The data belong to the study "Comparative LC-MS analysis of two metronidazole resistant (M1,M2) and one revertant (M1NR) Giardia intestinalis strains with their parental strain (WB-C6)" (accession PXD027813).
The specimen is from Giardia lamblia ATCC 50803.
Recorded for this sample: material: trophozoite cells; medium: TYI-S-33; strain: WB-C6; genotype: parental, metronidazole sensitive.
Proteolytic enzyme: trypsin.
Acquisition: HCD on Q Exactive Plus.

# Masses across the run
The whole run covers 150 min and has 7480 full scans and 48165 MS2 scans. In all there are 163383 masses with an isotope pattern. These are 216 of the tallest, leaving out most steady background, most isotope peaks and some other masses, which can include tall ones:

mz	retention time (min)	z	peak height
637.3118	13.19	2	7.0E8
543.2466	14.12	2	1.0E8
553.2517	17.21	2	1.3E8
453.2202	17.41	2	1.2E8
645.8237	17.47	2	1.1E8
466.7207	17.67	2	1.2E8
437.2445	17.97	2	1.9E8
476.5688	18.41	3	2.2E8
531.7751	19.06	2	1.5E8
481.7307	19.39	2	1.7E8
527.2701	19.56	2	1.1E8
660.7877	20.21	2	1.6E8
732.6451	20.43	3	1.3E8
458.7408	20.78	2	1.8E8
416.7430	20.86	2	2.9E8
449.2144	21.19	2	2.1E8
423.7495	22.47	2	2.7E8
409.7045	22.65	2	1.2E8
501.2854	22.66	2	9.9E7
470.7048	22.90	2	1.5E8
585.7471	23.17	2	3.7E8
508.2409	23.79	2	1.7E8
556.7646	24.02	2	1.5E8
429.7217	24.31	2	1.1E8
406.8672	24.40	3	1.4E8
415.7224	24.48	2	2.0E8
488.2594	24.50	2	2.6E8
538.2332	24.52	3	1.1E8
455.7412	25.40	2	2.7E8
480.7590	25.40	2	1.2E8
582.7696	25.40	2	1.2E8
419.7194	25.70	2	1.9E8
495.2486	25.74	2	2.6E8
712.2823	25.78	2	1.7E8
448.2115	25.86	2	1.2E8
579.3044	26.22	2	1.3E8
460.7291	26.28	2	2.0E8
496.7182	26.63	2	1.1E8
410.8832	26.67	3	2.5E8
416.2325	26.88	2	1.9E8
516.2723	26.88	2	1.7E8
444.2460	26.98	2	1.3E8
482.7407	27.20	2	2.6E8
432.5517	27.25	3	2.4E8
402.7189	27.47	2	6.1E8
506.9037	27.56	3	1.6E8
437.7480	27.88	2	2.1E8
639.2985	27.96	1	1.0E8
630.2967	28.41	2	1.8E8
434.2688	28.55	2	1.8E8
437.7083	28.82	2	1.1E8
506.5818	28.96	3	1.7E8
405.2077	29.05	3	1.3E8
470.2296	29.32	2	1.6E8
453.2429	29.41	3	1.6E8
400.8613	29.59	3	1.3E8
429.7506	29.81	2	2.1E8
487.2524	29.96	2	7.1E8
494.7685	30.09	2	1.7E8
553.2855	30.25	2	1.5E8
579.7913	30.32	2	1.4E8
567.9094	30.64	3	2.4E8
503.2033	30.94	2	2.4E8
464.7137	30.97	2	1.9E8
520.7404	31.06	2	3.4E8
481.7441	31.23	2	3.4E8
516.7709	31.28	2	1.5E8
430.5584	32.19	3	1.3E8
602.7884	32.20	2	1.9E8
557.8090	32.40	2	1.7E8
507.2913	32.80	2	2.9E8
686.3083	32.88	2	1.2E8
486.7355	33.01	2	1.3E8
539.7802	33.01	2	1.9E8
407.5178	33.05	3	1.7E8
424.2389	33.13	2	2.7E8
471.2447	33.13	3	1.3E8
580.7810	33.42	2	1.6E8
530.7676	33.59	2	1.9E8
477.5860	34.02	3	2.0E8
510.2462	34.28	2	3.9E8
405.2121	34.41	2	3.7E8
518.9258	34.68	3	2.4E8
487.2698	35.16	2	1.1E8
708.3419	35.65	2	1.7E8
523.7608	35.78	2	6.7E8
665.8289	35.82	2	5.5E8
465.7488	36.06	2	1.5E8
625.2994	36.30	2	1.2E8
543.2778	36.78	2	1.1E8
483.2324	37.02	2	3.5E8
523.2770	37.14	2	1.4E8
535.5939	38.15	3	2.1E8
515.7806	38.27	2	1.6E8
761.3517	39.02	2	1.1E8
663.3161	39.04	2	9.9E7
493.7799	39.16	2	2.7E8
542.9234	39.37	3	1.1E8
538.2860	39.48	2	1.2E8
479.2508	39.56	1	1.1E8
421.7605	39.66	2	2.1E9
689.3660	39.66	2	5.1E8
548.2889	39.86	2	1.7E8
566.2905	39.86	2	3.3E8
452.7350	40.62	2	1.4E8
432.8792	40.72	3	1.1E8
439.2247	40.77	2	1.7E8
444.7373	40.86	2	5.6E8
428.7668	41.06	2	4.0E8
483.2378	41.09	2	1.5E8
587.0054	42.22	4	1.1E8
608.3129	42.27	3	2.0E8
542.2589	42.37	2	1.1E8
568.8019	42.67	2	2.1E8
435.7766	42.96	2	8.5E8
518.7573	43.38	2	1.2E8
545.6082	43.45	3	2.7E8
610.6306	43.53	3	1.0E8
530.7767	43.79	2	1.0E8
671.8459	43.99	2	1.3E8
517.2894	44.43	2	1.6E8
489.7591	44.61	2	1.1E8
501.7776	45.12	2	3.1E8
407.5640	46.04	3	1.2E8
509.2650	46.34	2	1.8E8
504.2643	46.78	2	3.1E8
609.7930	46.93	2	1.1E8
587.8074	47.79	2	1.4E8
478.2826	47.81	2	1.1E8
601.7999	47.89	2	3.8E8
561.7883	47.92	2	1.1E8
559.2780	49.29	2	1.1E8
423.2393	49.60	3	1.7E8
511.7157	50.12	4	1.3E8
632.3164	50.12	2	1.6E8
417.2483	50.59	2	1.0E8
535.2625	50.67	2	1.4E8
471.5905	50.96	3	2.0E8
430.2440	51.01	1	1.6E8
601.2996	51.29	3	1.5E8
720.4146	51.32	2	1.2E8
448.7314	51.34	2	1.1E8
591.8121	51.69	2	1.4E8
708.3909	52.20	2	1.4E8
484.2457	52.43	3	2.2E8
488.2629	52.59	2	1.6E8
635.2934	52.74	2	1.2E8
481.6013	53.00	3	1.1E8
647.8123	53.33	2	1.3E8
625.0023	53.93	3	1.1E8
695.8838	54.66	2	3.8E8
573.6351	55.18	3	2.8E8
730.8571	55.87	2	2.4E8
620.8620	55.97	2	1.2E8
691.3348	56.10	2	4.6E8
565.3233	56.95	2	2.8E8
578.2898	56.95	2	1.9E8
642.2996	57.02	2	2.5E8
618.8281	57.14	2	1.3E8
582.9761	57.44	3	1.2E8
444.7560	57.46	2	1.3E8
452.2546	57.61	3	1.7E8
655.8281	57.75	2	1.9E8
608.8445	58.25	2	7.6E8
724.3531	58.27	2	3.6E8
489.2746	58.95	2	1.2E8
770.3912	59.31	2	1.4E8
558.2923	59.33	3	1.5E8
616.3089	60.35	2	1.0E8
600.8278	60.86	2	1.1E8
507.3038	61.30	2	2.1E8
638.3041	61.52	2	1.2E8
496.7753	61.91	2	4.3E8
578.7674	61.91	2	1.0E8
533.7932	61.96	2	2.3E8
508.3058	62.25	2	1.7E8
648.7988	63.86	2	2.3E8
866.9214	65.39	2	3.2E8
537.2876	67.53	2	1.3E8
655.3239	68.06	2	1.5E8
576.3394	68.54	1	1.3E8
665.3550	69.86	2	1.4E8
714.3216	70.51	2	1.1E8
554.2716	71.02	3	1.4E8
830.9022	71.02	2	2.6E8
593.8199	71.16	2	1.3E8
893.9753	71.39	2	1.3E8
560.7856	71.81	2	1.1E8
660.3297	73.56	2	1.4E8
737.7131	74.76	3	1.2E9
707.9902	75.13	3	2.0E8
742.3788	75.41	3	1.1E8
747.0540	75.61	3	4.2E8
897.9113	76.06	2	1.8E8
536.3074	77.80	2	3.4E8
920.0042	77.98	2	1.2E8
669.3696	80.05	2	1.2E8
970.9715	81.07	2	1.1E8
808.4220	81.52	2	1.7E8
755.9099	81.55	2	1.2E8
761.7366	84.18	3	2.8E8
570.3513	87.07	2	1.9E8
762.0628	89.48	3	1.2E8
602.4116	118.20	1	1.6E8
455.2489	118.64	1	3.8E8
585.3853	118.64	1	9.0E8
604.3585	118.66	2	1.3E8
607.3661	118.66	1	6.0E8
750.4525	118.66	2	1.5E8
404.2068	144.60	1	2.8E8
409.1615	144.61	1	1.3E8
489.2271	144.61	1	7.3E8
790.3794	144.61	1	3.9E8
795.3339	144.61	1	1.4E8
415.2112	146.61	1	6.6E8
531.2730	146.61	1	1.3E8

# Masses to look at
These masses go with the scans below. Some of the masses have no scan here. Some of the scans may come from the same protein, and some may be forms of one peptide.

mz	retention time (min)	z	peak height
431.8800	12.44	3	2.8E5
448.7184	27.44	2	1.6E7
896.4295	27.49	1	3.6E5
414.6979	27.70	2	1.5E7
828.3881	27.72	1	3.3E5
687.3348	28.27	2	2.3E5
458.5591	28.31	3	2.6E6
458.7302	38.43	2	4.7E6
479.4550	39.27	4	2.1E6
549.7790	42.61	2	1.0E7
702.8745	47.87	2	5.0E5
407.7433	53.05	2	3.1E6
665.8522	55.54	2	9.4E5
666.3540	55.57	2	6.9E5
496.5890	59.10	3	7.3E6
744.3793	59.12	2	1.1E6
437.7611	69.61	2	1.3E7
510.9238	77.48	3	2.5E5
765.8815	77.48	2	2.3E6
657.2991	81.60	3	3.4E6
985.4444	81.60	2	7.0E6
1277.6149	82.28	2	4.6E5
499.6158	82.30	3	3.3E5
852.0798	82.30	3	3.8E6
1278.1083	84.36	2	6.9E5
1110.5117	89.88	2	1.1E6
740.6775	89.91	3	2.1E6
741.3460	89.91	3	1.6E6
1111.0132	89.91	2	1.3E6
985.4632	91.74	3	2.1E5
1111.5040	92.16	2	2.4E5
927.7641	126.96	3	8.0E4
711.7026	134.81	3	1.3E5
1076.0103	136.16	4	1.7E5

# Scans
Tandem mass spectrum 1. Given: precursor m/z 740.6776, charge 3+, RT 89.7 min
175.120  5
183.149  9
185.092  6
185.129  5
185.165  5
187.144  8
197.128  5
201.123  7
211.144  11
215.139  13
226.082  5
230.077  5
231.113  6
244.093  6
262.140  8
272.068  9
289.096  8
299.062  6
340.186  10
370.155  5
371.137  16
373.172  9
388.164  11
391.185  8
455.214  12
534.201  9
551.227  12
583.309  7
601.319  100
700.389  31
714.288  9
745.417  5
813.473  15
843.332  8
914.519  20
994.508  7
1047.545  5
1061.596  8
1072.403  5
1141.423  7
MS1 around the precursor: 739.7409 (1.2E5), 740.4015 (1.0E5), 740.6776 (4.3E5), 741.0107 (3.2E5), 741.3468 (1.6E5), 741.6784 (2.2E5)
Candidate sequences:
  QC[+57.0215]VYYENDSFTLVPLEDK (almost certain)
Protein: Phospholipase B-like (GL50803_0093548, A8BTQ0)
Assignments: 262.140 = y2, 391.185 = y3, 601.319 = y5, 700.389 = y6, 813.473 = y7, 914.519 = y8, 1061.596 = y9, 289.096 = b2, 388.164 = b3, 551.227 = b4, 714.288 = b5, 843.332 = b6, 1072.403 = b8, 373.172 = y3-H2O, 583.309 = y5-H2O, 272.068 = b2-NH3, 370.155 = b3-H2O, 371.137 = b3-NH3, 534.201 = b4-NH3, 1141.423 = b9-H2O, 183.149 = int PL-CO, 187.144 = int TL-CO, 197.128 = int VP, 211.144 = int PL, 215.139 = int TL, 226.082 = int EN-H2O, 230.077 = int ND, 244.093 = int EN, 340.186 = int PLE, 455.214 = int PLED

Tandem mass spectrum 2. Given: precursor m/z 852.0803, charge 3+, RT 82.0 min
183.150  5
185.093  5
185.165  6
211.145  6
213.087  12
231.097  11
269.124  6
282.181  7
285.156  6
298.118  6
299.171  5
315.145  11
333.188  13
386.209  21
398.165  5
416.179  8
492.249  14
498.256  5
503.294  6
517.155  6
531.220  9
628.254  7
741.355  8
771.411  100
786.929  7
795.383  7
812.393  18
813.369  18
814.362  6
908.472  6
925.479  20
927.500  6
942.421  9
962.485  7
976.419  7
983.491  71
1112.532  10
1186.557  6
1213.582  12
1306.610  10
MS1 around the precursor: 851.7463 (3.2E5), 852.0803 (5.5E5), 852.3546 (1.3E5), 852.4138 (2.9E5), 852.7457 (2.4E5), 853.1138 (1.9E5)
Candidate sequences:
  WQTDPLAITEGQTEPDPGNGISAR as its M+1 isotope (highly likely)
Protein: Phospholipase B-like (GL50803_0093548, A8BTQ0)
Assignments: 333.188 = y3, 503.294 = y5, 771.411 = y8, 386.209 = y8 2+, 983.491 = y10, 492.249 = y10 2+, 1112.532 = y11, 1213.582 = y12, 315.145 = b2, 531.220 = b4, 741.355 = b6, 812.393 = b7, 925.479 = b8, 298.118 = b2-NH3, 183.150 = int PL-CO, 185.093 = int DP-CO, 211.145 = int PL, 213.087 = int DP, 231.097 = int TE, 269.124 = int PGN, 282.181 = int PLA, 285.156 = int NGI, 416.179 = int TEGQ

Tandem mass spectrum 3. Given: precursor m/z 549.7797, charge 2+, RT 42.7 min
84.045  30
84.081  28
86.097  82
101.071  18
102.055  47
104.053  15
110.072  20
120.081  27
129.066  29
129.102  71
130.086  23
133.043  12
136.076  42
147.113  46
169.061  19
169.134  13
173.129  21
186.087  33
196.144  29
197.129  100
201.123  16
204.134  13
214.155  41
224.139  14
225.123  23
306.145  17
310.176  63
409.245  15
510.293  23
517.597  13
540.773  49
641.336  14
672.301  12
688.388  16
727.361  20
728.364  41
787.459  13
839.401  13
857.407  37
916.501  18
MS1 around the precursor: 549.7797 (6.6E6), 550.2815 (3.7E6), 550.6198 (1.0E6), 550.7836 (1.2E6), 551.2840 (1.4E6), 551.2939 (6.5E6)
Candidate sequences:
  QIESMTVYK (almost certain)
Protein: Phospholipase B-like (GL50803_0093548, A8BTQ0)
Assignments: 147.113 = y1, 310.176 = y2, 409.245 = y3, 510.293 = y4, 641.336 = y5, 728.364 = y6, 857.407 = y7, 129.102 = y1-H2O, 130.086 = y1-NH3, 839.401 = y7-H2O, 224.139 = b2-H2O, 225.123 = b2-NH3, 672.301 = b6-H2O, 101.071 = a1, 214.155 = a2, 540.773 = parent-H2O 2+, 173.129 = int TV-CO, 201.123 = int TV, 84.045 = imm E-H2O, 84.081 = imm K-NH3, 86.097 = imm L/I, 102.055 = imm E, 104.053 = imm M, 136.076 = imm Y

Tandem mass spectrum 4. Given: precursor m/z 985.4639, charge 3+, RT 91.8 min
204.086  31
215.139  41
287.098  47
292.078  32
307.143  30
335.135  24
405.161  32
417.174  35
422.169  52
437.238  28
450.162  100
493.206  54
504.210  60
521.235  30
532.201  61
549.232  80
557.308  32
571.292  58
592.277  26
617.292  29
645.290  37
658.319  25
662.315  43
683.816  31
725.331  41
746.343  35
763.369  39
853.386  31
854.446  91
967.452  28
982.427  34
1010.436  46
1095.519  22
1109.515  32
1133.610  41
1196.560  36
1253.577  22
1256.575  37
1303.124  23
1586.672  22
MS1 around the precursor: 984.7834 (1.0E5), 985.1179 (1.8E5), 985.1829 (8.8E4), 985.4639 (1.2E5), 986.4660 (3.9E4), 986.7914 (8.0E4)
Candidate sequences:
  GHGLTVNEDGTTALGDSMTIENFVADC[+57.0215]K as its M+2 isotope (highly likely)
Protein: Protein phosphatase methylesterase 1 (GL50803_0016180, A0A644F4K3)
Assignments: 307.143 = y2, 422.169 = y3, 493.206 = y4, 592.277 = y5, 853.386 = y7, 982.427 = y8, 1095.519 = y9, 1196.560 = y10, 1586.672 = y14, 1253.577 = b13, 662.315 = b7-NH3

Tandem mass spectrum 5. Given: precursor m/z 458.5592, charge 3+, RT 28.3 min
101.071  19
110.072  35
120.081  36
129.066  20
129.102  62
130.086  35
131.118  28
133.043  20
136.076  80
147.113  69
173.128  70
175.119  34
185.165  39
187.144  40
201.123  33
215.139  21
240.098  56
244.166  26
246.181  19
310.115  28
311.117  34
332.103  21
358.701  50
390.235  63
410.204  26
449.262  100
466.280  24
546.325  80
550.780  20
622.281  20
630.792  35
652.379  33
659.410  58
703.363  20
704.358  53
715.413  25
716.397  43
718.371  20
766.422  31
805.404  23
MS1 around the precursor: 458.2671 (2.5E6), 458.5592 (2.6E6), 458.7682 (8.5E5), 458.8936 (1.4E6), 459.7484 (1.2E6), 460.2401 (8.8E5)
Candidate sequences:
  IC[+57.0215]GNYNSVYRK (almost certain)
Protein: Ribosomal protein S29A (GL50803_39483, A0ABF7PHF4)
Assignments: 147.113 = y1, 466.280 = y3, 652.379 = y5, 766.422 = y6, 550.780 = y9 2+, 630.792 = y10 2+, 129.102 = y1-H2O, 130.086 = y1-NH3, 622.281 = y10-NH3 2+, 332.103 = int C[+57.0215]GN, 133.043 = imm C(cam), 136.076 = imm Y

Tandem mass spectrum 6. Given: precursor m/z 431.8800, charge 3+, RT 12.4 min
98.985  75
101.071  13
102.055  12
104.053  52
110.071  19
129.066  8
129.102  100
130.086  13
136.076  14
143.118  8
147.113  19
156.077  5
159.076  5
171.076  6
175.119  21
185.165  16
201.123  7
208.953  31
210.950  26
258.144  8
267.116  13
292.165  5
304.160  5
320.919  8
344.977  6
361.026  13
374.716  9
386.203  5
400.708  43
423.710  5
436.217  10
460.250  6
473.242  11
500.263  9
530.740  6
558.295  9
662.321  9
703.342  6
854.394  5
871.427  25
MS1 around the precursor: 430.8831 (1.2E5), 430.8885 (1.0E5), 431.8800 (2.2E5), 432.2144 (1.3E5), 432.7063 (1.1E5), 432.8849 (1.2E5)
Candidate sequences:
  MYKPANENAQK (almost certain)
Protein: Protein phosphatase methylesterase 1 (GL50803_0016180, A0A644F4K3)
Assignments: 147.113 = y1, 460.250 = y4, 703.342 = y6, 871.427 = y8, 436.217 = y8 2+, 500.263 = y9 2+, 129.102 = y1-H2O, 130.086 = y1-NH3, 258.144 = y2-NH3, 854.394 = y8-NH3, 267.116 = a2, 101.071 = imm Q, 102.055 = imm E, 104.053 = imm M, 136.076 = imm Y

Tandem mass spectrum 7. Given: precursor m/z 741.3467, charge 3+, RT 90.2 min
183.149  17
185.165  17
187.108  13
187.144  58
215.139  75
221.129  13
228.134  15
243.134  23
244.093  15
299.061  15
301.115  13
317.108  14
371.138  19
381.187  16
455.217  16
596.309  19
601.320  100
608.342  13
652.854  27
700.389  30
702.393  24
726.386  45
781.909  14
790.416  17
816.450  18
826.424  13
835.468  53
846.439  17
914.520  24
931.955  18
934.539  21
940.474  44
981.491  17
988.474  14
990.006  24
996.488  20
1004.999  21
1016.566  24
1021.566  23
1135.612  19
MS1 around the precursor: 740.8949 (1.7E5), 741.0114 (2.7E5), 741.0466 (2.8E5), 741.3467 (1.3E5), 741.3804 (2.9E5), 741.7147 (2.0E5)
Candidate sequences:
  QC[+57.0215]VYYENDSFTLVPLEDK as its M+2 isotope (about even)
Protein: Phospholipase B-like (GL50803_0093548, A8BTQ0), if the peptide is right
Assignments: 601.320 = y5, 700.389 = y6, 914.520 = y8, 371.138 = b3-NH3

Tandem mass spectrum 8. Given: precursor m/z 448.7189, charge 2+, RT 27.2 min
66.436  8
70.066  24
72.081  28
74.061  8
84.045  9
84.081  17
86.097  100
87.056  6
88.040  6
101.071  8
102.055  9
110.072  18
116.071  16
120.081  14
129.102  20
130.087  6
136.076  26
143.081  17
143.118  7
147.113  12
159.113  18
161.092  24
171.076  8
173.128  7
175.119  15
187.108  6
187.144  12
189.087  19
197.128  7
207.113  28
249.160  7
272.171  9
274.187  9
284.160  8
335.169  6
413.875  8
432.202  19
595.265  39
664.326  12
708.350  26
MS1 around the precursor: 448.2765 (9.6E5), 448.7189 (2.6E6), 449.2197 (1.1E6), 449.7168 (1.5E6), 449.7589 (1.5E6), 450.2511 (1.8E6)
Candidate sequences:
  STLYC[+57.0215]PR (almost certain)
Protein: Phospholipase B-like (GL50803_0093548, A8BTQ0)
Assignments: 175.119 = y1, 272.171 = y2, 432.202 = y3, 595.265 = y4, 708.350 = y5, 189.087 = b2, 171.076 = b2-H2O, 284.160 = b3-H2O, 161.092 = a2, 70.066 = imm P, 74.061 = imm T, 86.097 = imm L/I, 136.076 = imm Y

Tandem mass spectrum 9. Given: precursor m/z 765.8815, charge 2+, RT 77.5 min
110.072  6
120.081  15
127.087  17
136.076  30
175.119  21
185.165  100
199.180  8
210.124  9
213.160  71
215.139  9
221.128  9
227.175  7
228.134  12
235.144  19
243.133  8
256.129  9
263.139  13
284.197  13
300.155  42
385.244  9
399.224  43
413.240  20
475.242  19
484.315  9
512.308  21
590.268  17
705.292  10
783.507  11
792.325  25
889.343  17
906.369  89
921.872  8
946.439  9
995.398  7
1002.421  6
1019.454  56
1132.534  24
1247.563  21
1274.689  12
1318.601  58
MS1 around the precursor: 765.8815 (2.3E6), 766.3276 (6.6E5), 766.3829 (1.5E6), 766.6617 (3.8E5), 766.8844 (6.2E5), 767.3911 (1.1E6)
Candidate sequences:
  VIADLINSDDNWR (almost certain)
Protein: Protein phosphatase methylesterase 1 (GL50803_0016180, A0A644F4K3)
Assignments: 175.119 = y1, 475.242 = y3, 590.268 = y4, 705.292 = y5, 792.325 = y6, 906.369 = y7, 1019.454 = y8, 1132.534 = y9, 1247.563 = y10, 1318.601 = y11, 213.160 = b2, 284.197 = b3, 399.224 = b4, 512.308 = b5, 889.343 = y7-NH3, 1002.421 = y8-NH3, 185.165 = a2, 484.315 = a5, 199.180 = int LI-CO, 227.175 = int LI, 228.134 = int IN, 300.155 = int IAD, 413.240 = int IADL

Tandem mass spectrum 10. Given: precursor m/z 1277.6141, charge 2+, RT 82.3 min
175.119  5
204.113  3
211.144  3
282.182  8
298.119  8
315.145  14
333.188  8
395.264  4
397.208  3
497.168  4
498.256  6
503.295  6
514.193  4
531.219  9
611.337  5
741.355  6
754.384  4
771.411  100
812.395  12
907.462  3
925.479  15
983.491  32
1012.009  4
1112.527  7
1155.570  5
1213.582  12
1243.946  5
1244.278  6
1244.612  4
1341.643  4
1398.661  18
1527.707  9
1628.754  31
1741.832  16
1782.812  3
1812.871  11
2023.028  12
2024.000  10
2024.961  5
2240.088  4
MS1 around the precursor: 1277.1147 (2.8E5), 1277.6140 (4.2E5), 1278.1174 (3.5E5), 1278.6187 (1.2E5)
Candidate sequences:
  WQTDPLAITEGQTEPDPGNGISAR as its M+1 isotope (almost certain)
Protein: Phospholipase B-like (GL50803_0093548, A8BTQ0)
Assignments: 175.119 = y1, 333.188 = y3, 503.295 = y5, 771.411 = y8, 983.491 = y10, 1112.527 = y11, 1213.582 = y12, 1341.643 = y13, 1398.661 = y14, 1527.707 = y15, 1628.754 = y16, 1741.832 = y17, 1812.871 = y18, 1012.009 = y20 2+, 315.145 = b2, 531.219 = b4, 741.355 = b6, 812.395 = b7, 925.479 = b8, 1155.570 = b10, 1782.812 = b16, 754.384 = y8-NH3, 298.119 = b2-NH3, 514.193 = b4-NH3, 907.462 = b8-H2O, 211.144 = int PL, 282.182 = int PLA, 395.264 = int PLAI, 397.208 = int DPLA

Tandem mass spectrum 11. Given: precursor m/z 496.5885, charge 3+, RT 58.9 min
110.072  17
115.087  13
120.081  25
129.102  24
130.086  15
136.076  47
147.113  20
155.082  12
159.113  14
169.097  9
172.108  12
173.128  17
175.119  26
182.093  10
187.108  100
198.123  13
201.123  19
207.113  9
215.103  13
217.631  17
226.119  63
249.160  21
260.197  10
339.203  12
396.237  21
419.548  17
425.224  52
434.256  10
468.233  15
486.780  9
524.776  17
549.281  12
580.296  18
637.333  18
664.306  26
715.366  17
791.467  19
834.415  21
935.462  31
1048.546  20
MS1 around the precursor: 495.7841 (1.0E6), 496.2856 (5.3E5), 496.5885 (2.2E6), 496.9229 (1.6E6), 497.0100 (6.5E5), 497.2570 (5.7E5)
Candidate sequences:
  DVPQITGIDDMKR (almost certain)
Protein: Phospholipase B-like (GL50803_0093548, A8BTQ0)
Assignments: 175.119 = y1, 434.256 = y3, 217.631 = y3 2+, 549.281 = y4, 664.306 = y5, 834.415 = y7, 935.462 = y8, 468.233 = y8 2+, 1048.546 = y9, 524.776 = y9 2+, 637.333 = y11 2+, 425.224 = y11 3+, 215.103 = b2, 580.296 = y10-NH3 2+, 187.108 = a2, 198.123 = int PQ-CO, 226.119 = int PQ, 339.203 = int PQI

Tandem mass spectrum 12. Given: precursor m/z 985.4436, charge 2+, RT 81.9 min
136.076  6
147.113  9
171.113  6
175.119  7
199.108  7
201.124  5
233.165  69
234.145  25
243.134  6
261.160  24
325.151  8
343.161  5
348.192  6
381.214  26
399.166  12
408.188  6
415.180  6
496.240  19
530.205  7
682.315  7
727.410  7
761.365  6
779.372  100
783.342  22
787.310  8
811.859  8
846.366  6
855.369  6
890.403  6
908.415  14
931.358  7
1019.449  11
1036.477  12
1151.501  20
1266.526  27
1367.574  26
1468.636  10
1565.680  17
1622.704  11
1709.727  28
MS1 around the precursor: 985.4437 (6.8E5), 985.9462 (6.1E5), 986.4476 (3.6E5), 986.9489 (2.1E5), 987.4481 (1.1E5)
Candidate sequences:
  FISGPTTDDQEPWDFSK (almost certain)
Protein: Phospholipase B-like (GL50803_0093548, A8BTQ0)
Assignments: 147.113 = y1, 234.145 = y2, 381.214 = y3, 496.240 = y4, 682.315 = y5, 779.372 = y6, 908.415 = y7, 1036.477 = y8, 1151.501 = y9, 1266.526 = y10, 1367.574 = y11, 1565.680 = y13, 783.342 = y13 2+, 1622.704 = y14, 811.859 = y14 2+, 1709.727 = y15, 855.369 = y15 2+, 261.160 = b2, 348.192 = b3, 761.365 = y6-H2O, 890.403 = y7-H2O, 1019.449 = y8-NH3, 846.366 = y15-H2O 2+, 233.165 = a2, 171.113 = int PT-CO, 199.108 = int PT, 201.124 = int IS, 343.161 = int SGPT, 399.166 = int PWD, 415.180 = int PTTD

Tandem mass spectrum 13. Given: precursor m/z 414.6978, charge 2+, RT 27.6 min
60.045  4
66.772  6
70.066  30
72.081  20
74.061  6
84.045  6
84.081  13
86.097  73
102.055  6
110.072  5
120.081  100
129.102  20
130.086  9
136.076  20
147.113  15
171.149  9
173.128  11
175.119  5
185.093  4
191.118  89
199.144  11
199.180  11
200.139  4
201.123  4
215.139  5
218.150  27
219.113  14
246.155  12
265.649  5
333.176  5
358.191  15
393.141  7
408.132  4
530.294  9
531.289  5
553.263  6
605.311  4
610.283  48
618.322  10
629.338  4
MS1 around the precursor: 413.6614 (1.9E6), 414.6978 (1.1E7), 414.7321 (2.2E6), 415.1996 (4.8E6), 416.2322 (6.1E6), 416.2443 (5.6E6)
Candidate sequences:
  AFGGYDAK (almost certain)
Protein: Phospholipase B-like (GL50803_0093548, A8BTQ0)
Assignments: 147.113 = y1, 218.150 = y2, 333.176 = y3, 553.263 = y5, 610.283 = y6, 219.113 = b2, 129.102 = y1-H2O, 130.086 = y1-NH3, 200.139 = y2-H2O, 201.123 = y2-NH3, 191.118 = a2, 393.141 = int GGYD, 84.081 = imm K-NH3, 120.081 = imm F, 136.076 = imm Y

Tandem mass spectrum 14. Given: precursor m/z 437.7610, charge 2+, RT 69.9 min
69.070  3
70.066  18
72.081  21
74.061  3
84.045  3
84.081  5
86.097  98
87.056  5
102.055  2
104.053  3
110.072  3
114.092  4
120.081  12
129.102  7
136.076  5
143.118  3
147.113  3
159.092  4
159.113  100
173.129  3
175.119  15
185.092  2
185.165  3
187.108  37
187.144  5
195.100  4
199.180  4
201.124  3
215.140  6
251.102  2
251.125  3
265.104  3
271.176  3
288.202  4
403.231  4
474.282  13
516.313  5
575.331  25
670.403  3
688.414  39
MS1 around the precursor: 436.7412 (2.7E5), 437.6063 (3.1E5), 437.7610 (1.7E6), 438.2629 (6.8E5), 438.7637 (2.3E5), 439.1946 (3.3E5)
Candidate sequences:
  SVLTWIR (almost certain)
Protein: Phospholipase B-like (GL50803_0093548, A8BTQ0)
Assignments: 175.119 = y1, 288.202 = y2, 474.282 = y3, 575.331 = y4, 688.414 = y5, 187.108 = b2, 271.176 = y2-NH3, 670.403 = y5-H2O, 159.113 = a2, 187.144 = int LT-CO, 215.140 = int LT, 72.081 = imm V, 74.061 = imm T, 86.097 = imm L/I, 159.092 = imm W

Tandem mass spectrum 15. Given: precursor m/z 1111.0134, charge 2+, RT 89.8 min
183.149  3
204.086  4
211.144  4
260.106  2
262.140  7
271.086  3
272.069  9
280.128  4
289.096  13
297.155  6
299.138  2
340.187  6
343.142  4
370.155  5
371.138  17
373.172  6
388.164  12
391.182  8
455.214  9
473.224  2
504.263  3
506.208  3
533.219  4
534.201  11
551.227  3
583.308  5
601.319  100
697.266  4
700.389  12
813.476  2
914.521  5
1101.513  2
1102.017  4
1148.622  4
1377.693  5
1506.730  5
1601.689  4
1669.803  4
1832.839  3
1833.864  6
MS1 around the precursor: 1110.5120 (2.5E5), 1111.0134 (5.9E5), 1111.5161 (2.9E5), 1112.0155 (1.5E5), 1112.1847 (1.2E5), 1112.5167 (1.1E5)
Candidate sequences:
  QC[+57.0215]VYYENDSFTLVPLEDK as its M+1 isotope (almost certain)
Protein: Phospholipase B-like (GL50803_0093548, A8BTQ0)
Assignments: 262.140 = y2, 391.182 = y3, 504.263 = y4, 601.319 = y5, 700.389 = y6, 813.476 = y7, 914.521 = y8, 1148.622 = y10, 1377.693 = y12, 1506.730 = y13, 1669.803 = y14, 1832.839 = y15, 289.096 = b2, 388.164 = b3, 551.227 = b4, 373.172 = y3-H2O, 583.308 = y5-H2O, 271.086 = b2-H2O, 272.069 = b2-NH3, 370.155 = b3-H2O, 371.138 = b3-NH3, 533.219 = b4-H2O, 534.201 = b4-NH3, 697.266 = b5-NH3, 1601.689 = b13-H2O, 1101.513 = parent-H2O 2+, 183.149 = int PL-CO, 211.144 = int PL, 260.106 = int C[+57.0215]V, 340.187 = int PLE, 455.214 = int PLED, 1102.017 = parent-H2O 2+ isotope

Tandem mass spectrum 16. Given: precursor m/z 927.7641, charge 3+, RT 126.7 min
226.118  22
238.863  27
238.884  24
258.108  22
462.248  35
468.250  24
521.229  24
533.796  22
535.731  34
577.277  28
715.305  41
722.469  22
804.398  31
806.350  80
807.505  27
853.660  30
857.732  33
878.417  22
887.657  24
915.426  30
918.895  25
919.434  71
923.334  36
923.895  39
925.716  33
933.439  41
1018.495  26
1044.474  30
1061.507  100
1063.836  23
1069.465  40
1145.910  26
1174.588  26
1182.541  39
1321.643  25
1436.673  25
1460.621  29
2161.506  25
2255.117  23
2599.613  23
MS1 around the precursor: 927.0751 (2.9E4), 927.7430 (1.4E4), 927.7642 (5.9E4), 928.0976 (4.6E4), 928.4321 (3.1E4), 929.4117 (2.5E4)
Candidate sequences:
  LHADDYPQELYDFLQENLDWTR (almost certain)
Protein: Phospholipase B-like (GL50803_0093548, A8BTQ0)
Assignments: 462.248 = y3, 577.277 = y4, 804.398 = y6, 933.439 = y7, 1061.507 = y8, 1174.588 = y9, 1321.643 = y10, 1436.673 = y11, 715.305 = b6, 1069.465 = b9, 1182.541 = b10, 1460.621 = b12, 915.426 = y7-H2O, 1044.474 = y8-NH3

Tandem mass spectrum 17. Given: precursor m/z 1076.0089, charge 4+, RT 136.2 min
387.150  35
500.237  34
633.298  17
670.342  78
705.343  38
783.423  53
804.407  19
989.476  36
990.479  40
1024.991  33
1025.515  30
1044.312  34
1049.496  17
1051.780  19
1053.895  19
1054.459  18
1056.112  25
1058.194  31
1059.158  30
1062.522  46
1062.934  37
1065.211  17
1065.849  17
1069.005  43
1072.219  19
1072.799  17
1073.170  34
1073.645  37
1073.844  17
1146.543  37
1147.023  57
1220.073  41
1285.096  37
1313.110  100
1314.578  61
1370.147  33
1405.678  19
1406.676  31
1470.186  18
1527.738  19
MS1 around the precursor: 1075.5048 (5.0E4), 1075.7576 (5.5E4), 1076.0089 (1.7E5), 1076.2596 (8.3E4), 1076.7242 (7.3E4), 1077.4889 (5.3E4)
Candidate sequences:
  AAEDIVAIASEYQEALGEFDQASSYIHTQLEDVSAEAEAK as its M+2 isotope (highly likely)
Protein: Intraflagellar transport complex B, subunit 20 (GL50803_003581, A8BTY4)
Assignments: 705.343 = y7, 804.407 = y8, 1527.738 = y14, 989.476 = y18 2+, 1024.991 = y19 2+, 1146.543 = y21 2+, 1220.073 = y22 2+, 1313.110 = y24 2+, 387.150 = b4, 500.237 = b5, 670.342 = b7, 783.423 = b8

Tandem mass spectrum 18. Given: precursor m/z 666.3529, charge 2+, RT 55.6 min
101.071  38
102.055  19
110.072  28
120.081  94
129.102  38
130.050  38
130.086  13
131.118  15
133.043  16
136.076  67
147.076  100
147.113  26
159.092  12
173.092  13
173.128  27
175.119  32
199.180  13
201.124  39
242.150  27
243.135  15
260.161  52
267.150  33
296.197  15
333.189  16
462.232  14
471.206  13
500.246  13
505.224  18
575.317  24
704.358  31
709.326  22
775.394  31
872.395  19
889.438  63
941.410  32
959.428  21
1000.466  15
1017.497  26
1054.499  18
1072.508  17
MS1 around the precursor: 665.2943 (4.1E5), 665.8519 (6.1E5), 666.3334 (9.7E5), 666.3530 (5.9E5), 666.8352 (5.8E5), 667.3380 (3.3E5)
Candidate sequences:
  LSLQNAELESAR as its M+1 isotope (almost certain)
Protein: Intraflagellar transport complex B, subunit 20 (GL50803_003581, A8BTY4)
Assignments: 175.119 = y1, 333.189 = y3, 462.232 = y4, 575.317 = y5, 704.358 = y6, 775.394 = y7, 889.438 = y8, 1017.497 = y9, 201.124 = b2, 1000.466 = y9-NH3, 500.246 = y9-H2O 2+, 296.197 = b3-H2O, 173.128 = a2, 101.071 = imm Q, 102.055 = imm E

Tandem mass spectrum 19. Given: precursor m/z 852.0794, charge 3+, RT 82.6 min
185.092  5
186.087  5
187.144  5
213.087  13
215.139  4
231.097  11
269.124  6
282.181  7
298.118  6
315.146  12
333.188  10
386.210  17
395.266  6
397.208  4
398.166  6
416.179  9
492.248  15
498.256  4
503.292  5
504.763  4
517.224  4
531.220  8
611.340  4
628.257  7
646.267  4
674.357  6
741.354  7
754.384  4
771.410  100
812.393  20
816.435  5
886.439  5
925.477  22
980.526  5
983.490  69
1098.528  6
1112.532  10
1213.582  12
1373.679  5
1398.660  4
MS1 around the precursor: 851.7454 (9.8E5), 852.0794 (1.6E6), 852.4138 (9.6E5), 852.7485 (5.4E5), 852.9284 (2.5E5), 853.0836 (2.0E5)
Candidate sequences:
  WQTDPLAITEGQTEPDPGNGISAR as its M+1 isotope (almost certain)
Protein: Phospholipase B-like (GL50803_0093548, A8BTQ0)
Assignments: 333.188 = y3, 503.292 = y5, 674.357 = y7, 771.410 = y8, 386.210 = y8 2+, 886.439 = y9, 983.490 = y10, 492.248 = y10 2+, 1112.532 = y11, 1213.582 = y12, 1398.660 = y14, 315.146 = b2, 531.220 = b4, 741.354 = b6, 812.393 = b7, 925.477 = b8, 754.384 = y8-NH3, 298.118 = b2-NH3, 185.092 = int DP-CO, 186.087 = int GQ, 187.144 = int IT-CO, 213.087 = int DP, 215.139 = int IT, 231.097 = int TE, 269.124 = int PGN, 282.181 = int PLA, 395.266 = int PLAI, 397.208 = int DPLA, 416.179 = int TEGQ

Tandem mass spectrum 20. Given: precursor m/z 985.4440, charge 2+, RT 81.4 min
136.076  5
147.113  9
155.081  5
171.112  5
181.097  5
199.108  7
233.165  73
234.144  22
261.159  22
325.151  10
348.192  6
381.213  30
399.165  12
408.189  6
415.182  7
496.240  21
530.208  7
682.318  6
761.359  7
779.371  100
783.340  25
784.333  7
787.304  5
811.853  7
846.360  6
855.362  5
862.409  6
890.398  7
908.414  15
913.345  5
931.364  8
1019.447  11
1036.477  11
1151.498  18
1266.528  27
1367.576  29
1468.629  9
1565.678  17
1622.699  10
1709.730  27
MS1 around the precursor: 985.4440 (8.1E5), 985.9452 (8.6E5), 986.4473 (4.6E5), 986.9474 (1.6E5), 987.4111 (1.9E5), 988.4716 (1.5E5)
Same precursor as scan 12. The peaks in common include scan 12's y10, y11, y13, y13 2+, y14, y14 2+, y15 and y15 2+.
Candidate sequences:
  FISGPTTDDQEPWDFSK (almost certain)
Protein: Phospholipase B-like (GL50803_0093548, A8BTQ0)
Assignments: 147.113 = y1, 234.144 = y2, 381.213 = y3, 496.240 = y4, 682.318 = y5, 779.371 = y6, 908.414 = y7, 1036.477 = y8, 1151.498 = y9, 1266.528 = y10, 1367.576 = y11, 1468.629 = y12, 1565.678 = y13, 783.340 = y13 2+, 1622.699 = y14, 811.853 = y14 2+, 1709.730 = y15, 855.362 = y15 2+, 261.159 = b2, 348.192 = b3, 761.359 = y6-H2O, 890.398 = y7-H2O, 1019.447 = y8-NH3, 846.360 = y15-H2O 2+, 233.165 = a2, 155.081 = int GP, 171.112 = int PT-CO, 181.097 = int PT-H2O, 199.108 = int PT, 399.165 = int PWD, 415.182 = int PTTD, 530.208 = int PTTDD

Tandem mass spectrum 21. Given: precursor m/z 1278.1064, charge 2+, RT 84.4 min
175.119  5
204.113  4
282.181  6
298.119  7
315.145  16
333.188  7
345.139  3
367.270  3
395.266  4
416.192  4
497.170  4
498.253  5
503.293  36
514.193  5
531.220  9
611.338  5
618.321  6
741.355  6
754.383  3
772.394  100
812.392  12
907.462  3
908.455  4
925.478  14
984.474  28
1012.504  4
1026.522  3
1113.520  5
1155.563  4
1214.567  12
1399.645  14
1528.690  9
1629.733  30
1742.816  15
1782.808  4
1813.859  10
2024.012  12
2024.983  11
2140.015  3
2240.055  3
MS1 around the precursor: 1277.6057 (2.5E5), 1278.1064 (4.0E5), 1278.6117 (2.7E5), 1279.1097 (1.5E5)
Candidate sequences:
  WQTDPLAITEGQTEPDPGN[+0.9840]GISAR as its M+1 isotope (highly likely)
Protein: Phospholipase B-like (GL50803_0093548, A8BTQ0)
Assignments: 175.119 = y1, 333.188 = y3, 503.293 = y5, 618.321 = y6, 772.394 = y8, 984.474 = y10, 1113.520 = y11, 1214.567 = y12, 1399.645 = y14, 1528.690 = y15, 1629.733 = y16, 1742.816 = y17, 1813.859 = y18, 2024.012 = y20, 1012.504 = y20 2+, 2240.055 = y22, 315.145 = b2, 416.192 = b3, 531.220 = b4, 741.355 = b6, 812.392 = b7, 925.478 = b8, 1026.522 = b9, 1155.563 = b10, 1782.808 = b16, 754.383 = y8-H2O, 298.119 = b2-NH3, 514.193 = b4-NH3, 907.462 = b8-H2O, 908.455 = b8-NH3, 282.181 = int PLA, 345.139 = int QTD, 395.266 = int PLAI

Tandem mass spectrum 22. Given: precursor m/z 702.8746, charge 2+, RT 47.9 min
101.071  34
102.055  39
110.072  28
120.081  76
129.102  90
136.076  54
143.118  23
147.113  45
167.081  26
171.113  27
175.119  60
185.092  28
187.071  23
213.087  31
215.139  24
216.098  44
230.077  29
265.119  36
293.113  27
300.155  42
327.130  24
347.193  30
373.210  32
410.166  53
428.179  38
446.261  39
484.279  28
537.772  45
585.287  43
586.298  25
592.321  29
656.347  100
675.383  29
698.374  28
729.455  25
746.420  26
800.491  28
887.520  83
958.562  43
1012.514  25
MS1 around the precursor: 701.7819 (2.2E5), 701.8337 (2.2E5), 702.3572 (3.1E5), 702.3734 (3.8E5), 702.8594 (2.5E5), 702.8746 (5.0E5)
Candidate sequences:
  ETNTASAALVVAEK as its M+1 isotope (almost certain)
Protein: Coiled-coil protein (GL50803_0095653, A8BXQ9)
Assignments: 147.113 = y1, 347.193 = y3, 446.261 = y4, 729.455 = y7, 800.491 = y8, 887.520 = y9, 958.562 = y10, 129.102 = y1-H2O, 213.087 = b2-H2O, 327.130 = b3-H2O, 428.179 = b4-H2O, 102.055 = a1, 300.155 = int VAE

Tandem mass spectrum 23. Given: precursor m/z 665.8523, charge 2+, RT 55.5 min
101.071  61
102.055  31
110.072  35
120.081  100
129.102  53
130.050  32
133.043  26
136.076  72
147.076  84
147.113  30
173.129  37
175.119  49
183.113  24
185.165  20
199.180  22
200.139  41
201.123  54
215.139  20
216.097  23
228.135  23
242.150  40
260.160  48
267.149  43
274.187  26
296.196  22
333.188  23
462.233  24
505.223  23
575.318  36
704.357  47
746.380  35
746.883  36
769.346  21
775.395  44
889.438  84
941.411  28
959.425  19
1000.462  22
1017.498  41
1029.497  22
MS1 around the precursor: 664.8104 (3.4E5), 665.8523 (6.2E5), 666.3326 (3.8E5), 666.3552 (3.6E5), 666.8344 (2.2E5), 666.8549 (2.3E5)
Candidate sequences:
  LSLQNAELESAR (almost certain)
Protein: Intraflagellar transport complex B, subunit 20 (GL50803_003581, A8BTY4)
Assignments: 175.119 = y1, 333.188 = y3, 462.233 = y4, 575.318 = y5, 704.357 = y6, 775.395 = y7, 889.438 = y8, 1017.498 = y9, 201.123 = b2, 1000.462 = y9-NH3, 183.113 = b2-H2O, 296.196 = b3-H2O, 173.129 = a2, 101.071 = imm Q, 102.055 = imm E

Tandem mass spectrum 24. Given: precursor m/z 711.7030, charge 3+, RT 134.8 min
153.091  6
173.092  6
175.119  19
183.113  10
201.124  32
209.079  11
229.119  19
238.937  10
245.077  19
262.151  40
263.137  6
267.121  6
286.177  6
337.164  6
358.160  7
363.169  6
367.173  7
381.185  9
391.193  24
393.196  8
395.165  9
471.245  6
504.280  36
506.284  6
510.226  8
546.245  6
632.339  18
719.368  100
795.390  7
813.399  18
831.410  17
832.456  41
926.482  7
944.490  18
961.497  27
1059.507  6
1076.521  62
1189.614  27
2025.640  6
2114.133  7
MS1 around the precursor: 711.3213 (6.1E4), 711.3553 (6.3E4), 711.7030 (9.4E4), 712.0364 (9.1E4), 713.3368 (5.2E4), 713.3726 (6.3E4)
Candidate sequences:
  EVSTEITALIDELSQLESR (almost certain)
Protein: Coiled-coil protein (GL50803_0095653, A8BXQ9)
Assignments: 175.119 = y1, 262.151 = y2, 391.193 = y3, 504.280 = y4, 632.339 = y5, 719.368 = y6, 832.456 = y7, 961.497 = y8, 1076.521 = y9, 1189.614 = y10, 229.119 = b2, 546.245 = b5, 831.410 = b8, 944.490 = b9, 1059.507 = y9-NH3, 813.399 = b8-H2O, 926.482 = b9-H2O, 201.124 = a2, 173.092 = int TA, 245.077 = int DE, 286.177 = int ITA, 358.160 = int IDE, 471.245 = int LIDE

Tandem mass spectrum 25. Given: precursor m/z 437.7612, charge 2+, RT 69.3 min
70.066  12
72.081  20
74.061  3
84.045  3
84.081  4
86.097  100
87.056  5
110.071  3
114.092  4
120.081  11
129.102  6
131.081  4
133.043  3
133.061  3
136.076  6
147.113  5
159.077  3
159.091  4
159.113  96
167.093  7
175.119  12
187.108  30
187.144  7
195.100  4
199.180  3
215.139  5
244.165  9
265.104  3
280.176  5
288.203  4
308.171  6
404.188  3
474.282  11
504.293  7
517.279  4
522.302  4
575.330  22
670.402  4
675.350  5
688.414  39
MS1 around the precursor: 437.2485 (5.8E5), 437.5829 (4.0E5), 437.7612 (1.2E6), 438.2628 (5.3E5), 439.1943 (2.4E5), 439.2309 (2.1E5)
Same precursor as scan 14. Recurring here: that scan's b2, y1, y2, y3, y4 and y5.
Candidate sequences:
  SVLTWIR (almost certain)
Protein: Phospholipase B-like (GL50803_0093548, A8BTQ0)
Assignments: 175.119 = y1, 288.203 = y2, 474.282 = y3, 575.330 = y4, 688.414 = y5, 187.108 = b2, 670.402 = y5-H2O, 159.113 = a2, 187.144 = int LT-CO, 215.139 = int LT, 72.081 = imm V, 74.061 = imm T, 86.097 = imm L/I, 159.091 = imm W

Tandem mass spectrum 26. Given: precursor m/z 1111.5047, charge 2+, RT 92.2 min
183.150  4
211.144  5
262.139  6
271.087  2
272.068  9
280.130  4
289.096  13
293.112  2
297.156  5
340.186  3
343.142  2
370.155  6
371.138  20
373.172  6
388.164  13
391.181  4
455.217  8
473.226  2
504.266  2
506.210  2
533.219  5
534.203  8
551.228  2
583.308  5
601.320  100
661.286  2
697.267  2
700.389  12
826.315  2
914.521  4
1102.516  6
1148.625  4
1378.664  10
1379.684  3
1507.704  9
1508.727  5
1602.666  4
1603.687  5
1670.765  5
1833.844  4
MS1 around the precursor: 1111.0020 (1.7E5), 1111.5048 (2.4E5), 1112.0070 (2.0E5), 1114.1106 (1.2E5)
Candidate sequences:
  QC[+57.0215]VYYEN[+0.9840]DSFTLVPLEDK as its M+1 isotope (highly likely)
Protein: Phospholipase B-like (GL50803_0093548, A8BTQ0)
Assignments: 262.139 = y2, 391.181 = y3, 504.266 = y4, 601.320 = y5, 700.389 = y6, 914.521 = y8, 1148.625 = y10, 1378.664 = y12, 1507.704 = y13, 1670.765 = y14, 1833.844 = y15, 289.096 = b2, 388.164 = b3, 551.228 = b4, 373.172 = y3-H2O, 583.308 = y5-H2O, 271.087 = b2-H2O, 272.068 = b2-NH3, 370.155 = b3-H2O, 371.138 = b3-NH3, 533.219 = b4-H2O, 534.203 = b4-NH3, 697.267 = b5-NH3, 826.315 = b6-NH3, 1602.666 = b13-H2O, 183.150 = int PL-CO, 211.144 = int PL, 293.112 = int YE, 340.186 = int PLE, 455.217 = int PLED

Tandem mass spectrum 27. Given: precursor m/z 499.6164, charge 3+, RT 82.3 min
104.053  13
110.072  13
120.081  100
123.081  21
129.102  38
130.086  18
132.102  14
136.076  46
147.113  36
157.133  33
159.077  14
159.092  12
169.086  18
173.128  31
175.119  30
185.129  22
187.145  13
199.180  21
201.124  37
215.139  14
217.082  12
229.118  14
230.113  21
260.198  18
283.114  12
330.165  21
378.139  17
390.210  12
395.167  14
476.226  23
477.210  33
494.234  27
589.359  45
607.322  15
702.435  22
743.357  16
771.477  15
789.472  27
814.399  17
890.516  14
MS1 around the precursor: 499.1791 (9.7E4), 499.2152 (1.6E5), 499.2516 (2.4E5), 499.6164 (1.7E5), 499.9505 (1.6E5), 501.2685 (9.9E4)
Candidate sequences:
  QHEVITSLTDLLK (almost certain)
Protein: Coiled-coil protein (GL50803_0095653, A8BXQ9)
Assignments: 147.113 = y1, 260.198 = y2, 187.145 = y3 2+, 589.359 = y5, 702.435 = y6, 789.472 = y7, 890.516 = y8, 395.167 = b3, 494.234 = b4, 607.322 = b5, 129.102 = y1-H2O, 130.086 = y1-NH3, 378.139 = b3-NH3, 476.226 = b4-H2O, 477.210 = b4-NH3, 330.165 = int LTD, 110.072 = imm H

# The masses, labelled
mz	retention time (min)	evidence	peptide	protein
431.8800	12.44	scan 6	MYKPANENAQK	Protein phosphatase methylesterase 1 (A0A644F4K3)
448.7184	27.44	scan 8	STLYC[+57.0215]PR	Phospholipase B-like (A8BTQ0)
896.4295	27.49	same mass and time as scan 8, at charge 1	STLYC[+57.0215]PR	Phospholipase B-like (A8BTQ0)
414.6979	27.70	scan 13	AFGGYDAK	Phospholipase B-like (A8BTQ0)
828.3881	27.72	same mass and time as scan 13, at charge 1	AFGGYDAK	Phospholipase B-like (A8BTQ0)
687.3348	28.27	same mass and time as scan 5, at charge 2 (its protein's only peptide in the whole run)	IC[+57.0215]GNYNSVYRK	Ribosomal protein S29A (A0ABF7PHF4) (rests on one peptide)
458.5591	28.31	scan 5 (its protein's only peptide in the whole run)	IC[+57.0215]GNYNSVYRK	Ribosomal protein S29A (A0ABF7PHF4) (rests on one peptide)
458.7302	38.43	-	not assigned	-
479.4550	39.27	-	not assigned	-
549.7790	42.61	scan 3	QIESMTVYK	Phospholipase B-like (A8BTQ0)
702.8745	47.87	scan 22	ETNTASAALVVAEK as its M+1 isotope	Coiled-coil protein (A8BXQ9)
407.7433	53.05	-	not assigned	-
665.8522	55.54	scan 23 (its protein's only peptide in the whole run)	LSLQNAELESAR	Intraflagellar transport complex B, subunit 20 (A8BTY4) (rests on one peptide)
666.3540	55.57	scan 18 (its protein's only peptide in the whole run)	LSLQNAELESAR as its M+1 isotope	Intraflagellar transport complex B, subunit 20 (A8BTY4) (rests on one peptide)
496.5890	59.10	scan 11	DVPQITGIDDMKR	Phospholipase B-like (A8BTQ0)
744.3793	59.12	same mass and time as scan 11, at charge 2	DVPQITGIDDMKR	Phospholipase B-like (A8BTQ0)
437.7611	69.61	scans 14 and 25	SVLTWIR	Phospholipase B-like (A8BTQ0)
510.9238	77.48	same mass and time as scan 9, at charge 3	VIADLINSDDNWR	Protein phosphatase methylesterase 1 (A0A644F4K3)
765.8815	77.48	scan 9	VIADLINSDDNWR	Protein phosphatase methylesterase 1 (A0A644F4K3)
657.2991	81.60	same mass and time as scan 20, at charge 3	FISGPTTDDQEPWDFSK	Phospholipase B-like (A8BTQ0)
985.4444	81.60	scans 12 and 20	FISGPTTDDQEPWDFSK	Phospholipase B-like (A8BTQ0)
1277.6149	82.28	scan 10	WQTDPLAITEGQTEPDPGNGISAR as its M+1 isotope	Phospholipase B-like (A8BTQ0)
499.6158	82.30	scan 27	QHEVITSLTDLLK	Coiled-coil protein (A8BXQ9)
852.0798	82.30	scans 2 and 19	WQTDPLAITEGQTEPDPGNGISAR as its M+1 isotope	Phospholipase B-like (A8BTQ0)
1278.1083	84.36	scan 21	WQTDPLAITEGQTEPDPGN[+0.9840]GISAR as its M+1 isotope	Phospholipase B-like (A8BTQ0)
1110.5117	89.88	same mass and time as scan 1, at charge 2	QC[+57.0215]VYYENDSFTLVPLEDK	Phospholipase B-like (A8BTQ0)
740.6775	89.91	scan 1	QC[+57.0215]VYYENDSFTLVPLEDK	Phospholipase B-like (A8BTQ0)
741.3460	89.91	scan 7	QC[+57.0215]VYYENDSFTLVPLEDK as its M+2 isotope (uncertain)	Phospholipase B-like (A8BTQ0), if the peptide is right
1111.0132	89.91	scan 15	QC[+57.0215]VYYENDSFTLVPLEDK as its M+1 isotope	Phospholipase B-like (A8BTQ0)
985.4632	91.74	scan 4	GHGLTVNEDGTTALGDSMTIENFVADC[+57.0215]K as its M+2 isotope	Protein phosphatase methylesterase 1 (A0A644F4K3)
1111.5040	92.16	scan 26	QC[+57.0215]VYYEN[+0.9840]DSFTLVPLEDK as its M+1 isotope	Phospholipase B-like (A8BTQ0)
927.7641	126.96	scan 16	LHADDYPQELYDFLQENLDWTR	Phospholipase B-like (A8BTQ0)
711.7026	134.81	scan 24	EVSTEITALIDELSQLESR	Coiled-coil protein (A8BXQ9)
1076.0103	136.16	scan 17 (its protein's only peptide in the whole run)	AAEDIVAIASEYQEALGEFDQASSYIHTQLEDVSAEAEAK as its M+2 isotope	Intraflagellar transport complex B, subunit 20 (A8BTY4) (rests on one peptide)

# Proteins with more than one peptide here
- Scans 1, 2, 3, 8, 10, 11, 12, 13, 14, 15, 16, 19, 20, 21, 25 and 26: 9 peptides of Phospholipase B-like (GL50803_0093548, A8BTQ0). These scans cover residues 16-33, 101-122, 298-304, 341-349, 420-432, 439-462, 474-481 and 496-519 of its 544 residues. Scan 7 may belong here too.
- Scans 4, 6 and 9: 3 peptides of Protein phosphatase methylesterase 1 (GL50803_0016180, A0A644F4K3). These scans cover residues 103-130, 140-150 and 250-262 of its 370 residues.
- Scans 17, 18 and 23: 2 peptides of Intraflagellar transport complex B, subunit 20 (GL50803_003581, A8BTY4). These scans cover residues 28-67 and 96-107 of its 134 residues.
- Scans 22, 24 and 27: 3 peptides of Coiled-coil protein (GL50803_0095653, A8BXQ9). These scans cover residues 41-59, 189-201 and 297-310 of its 800 residues.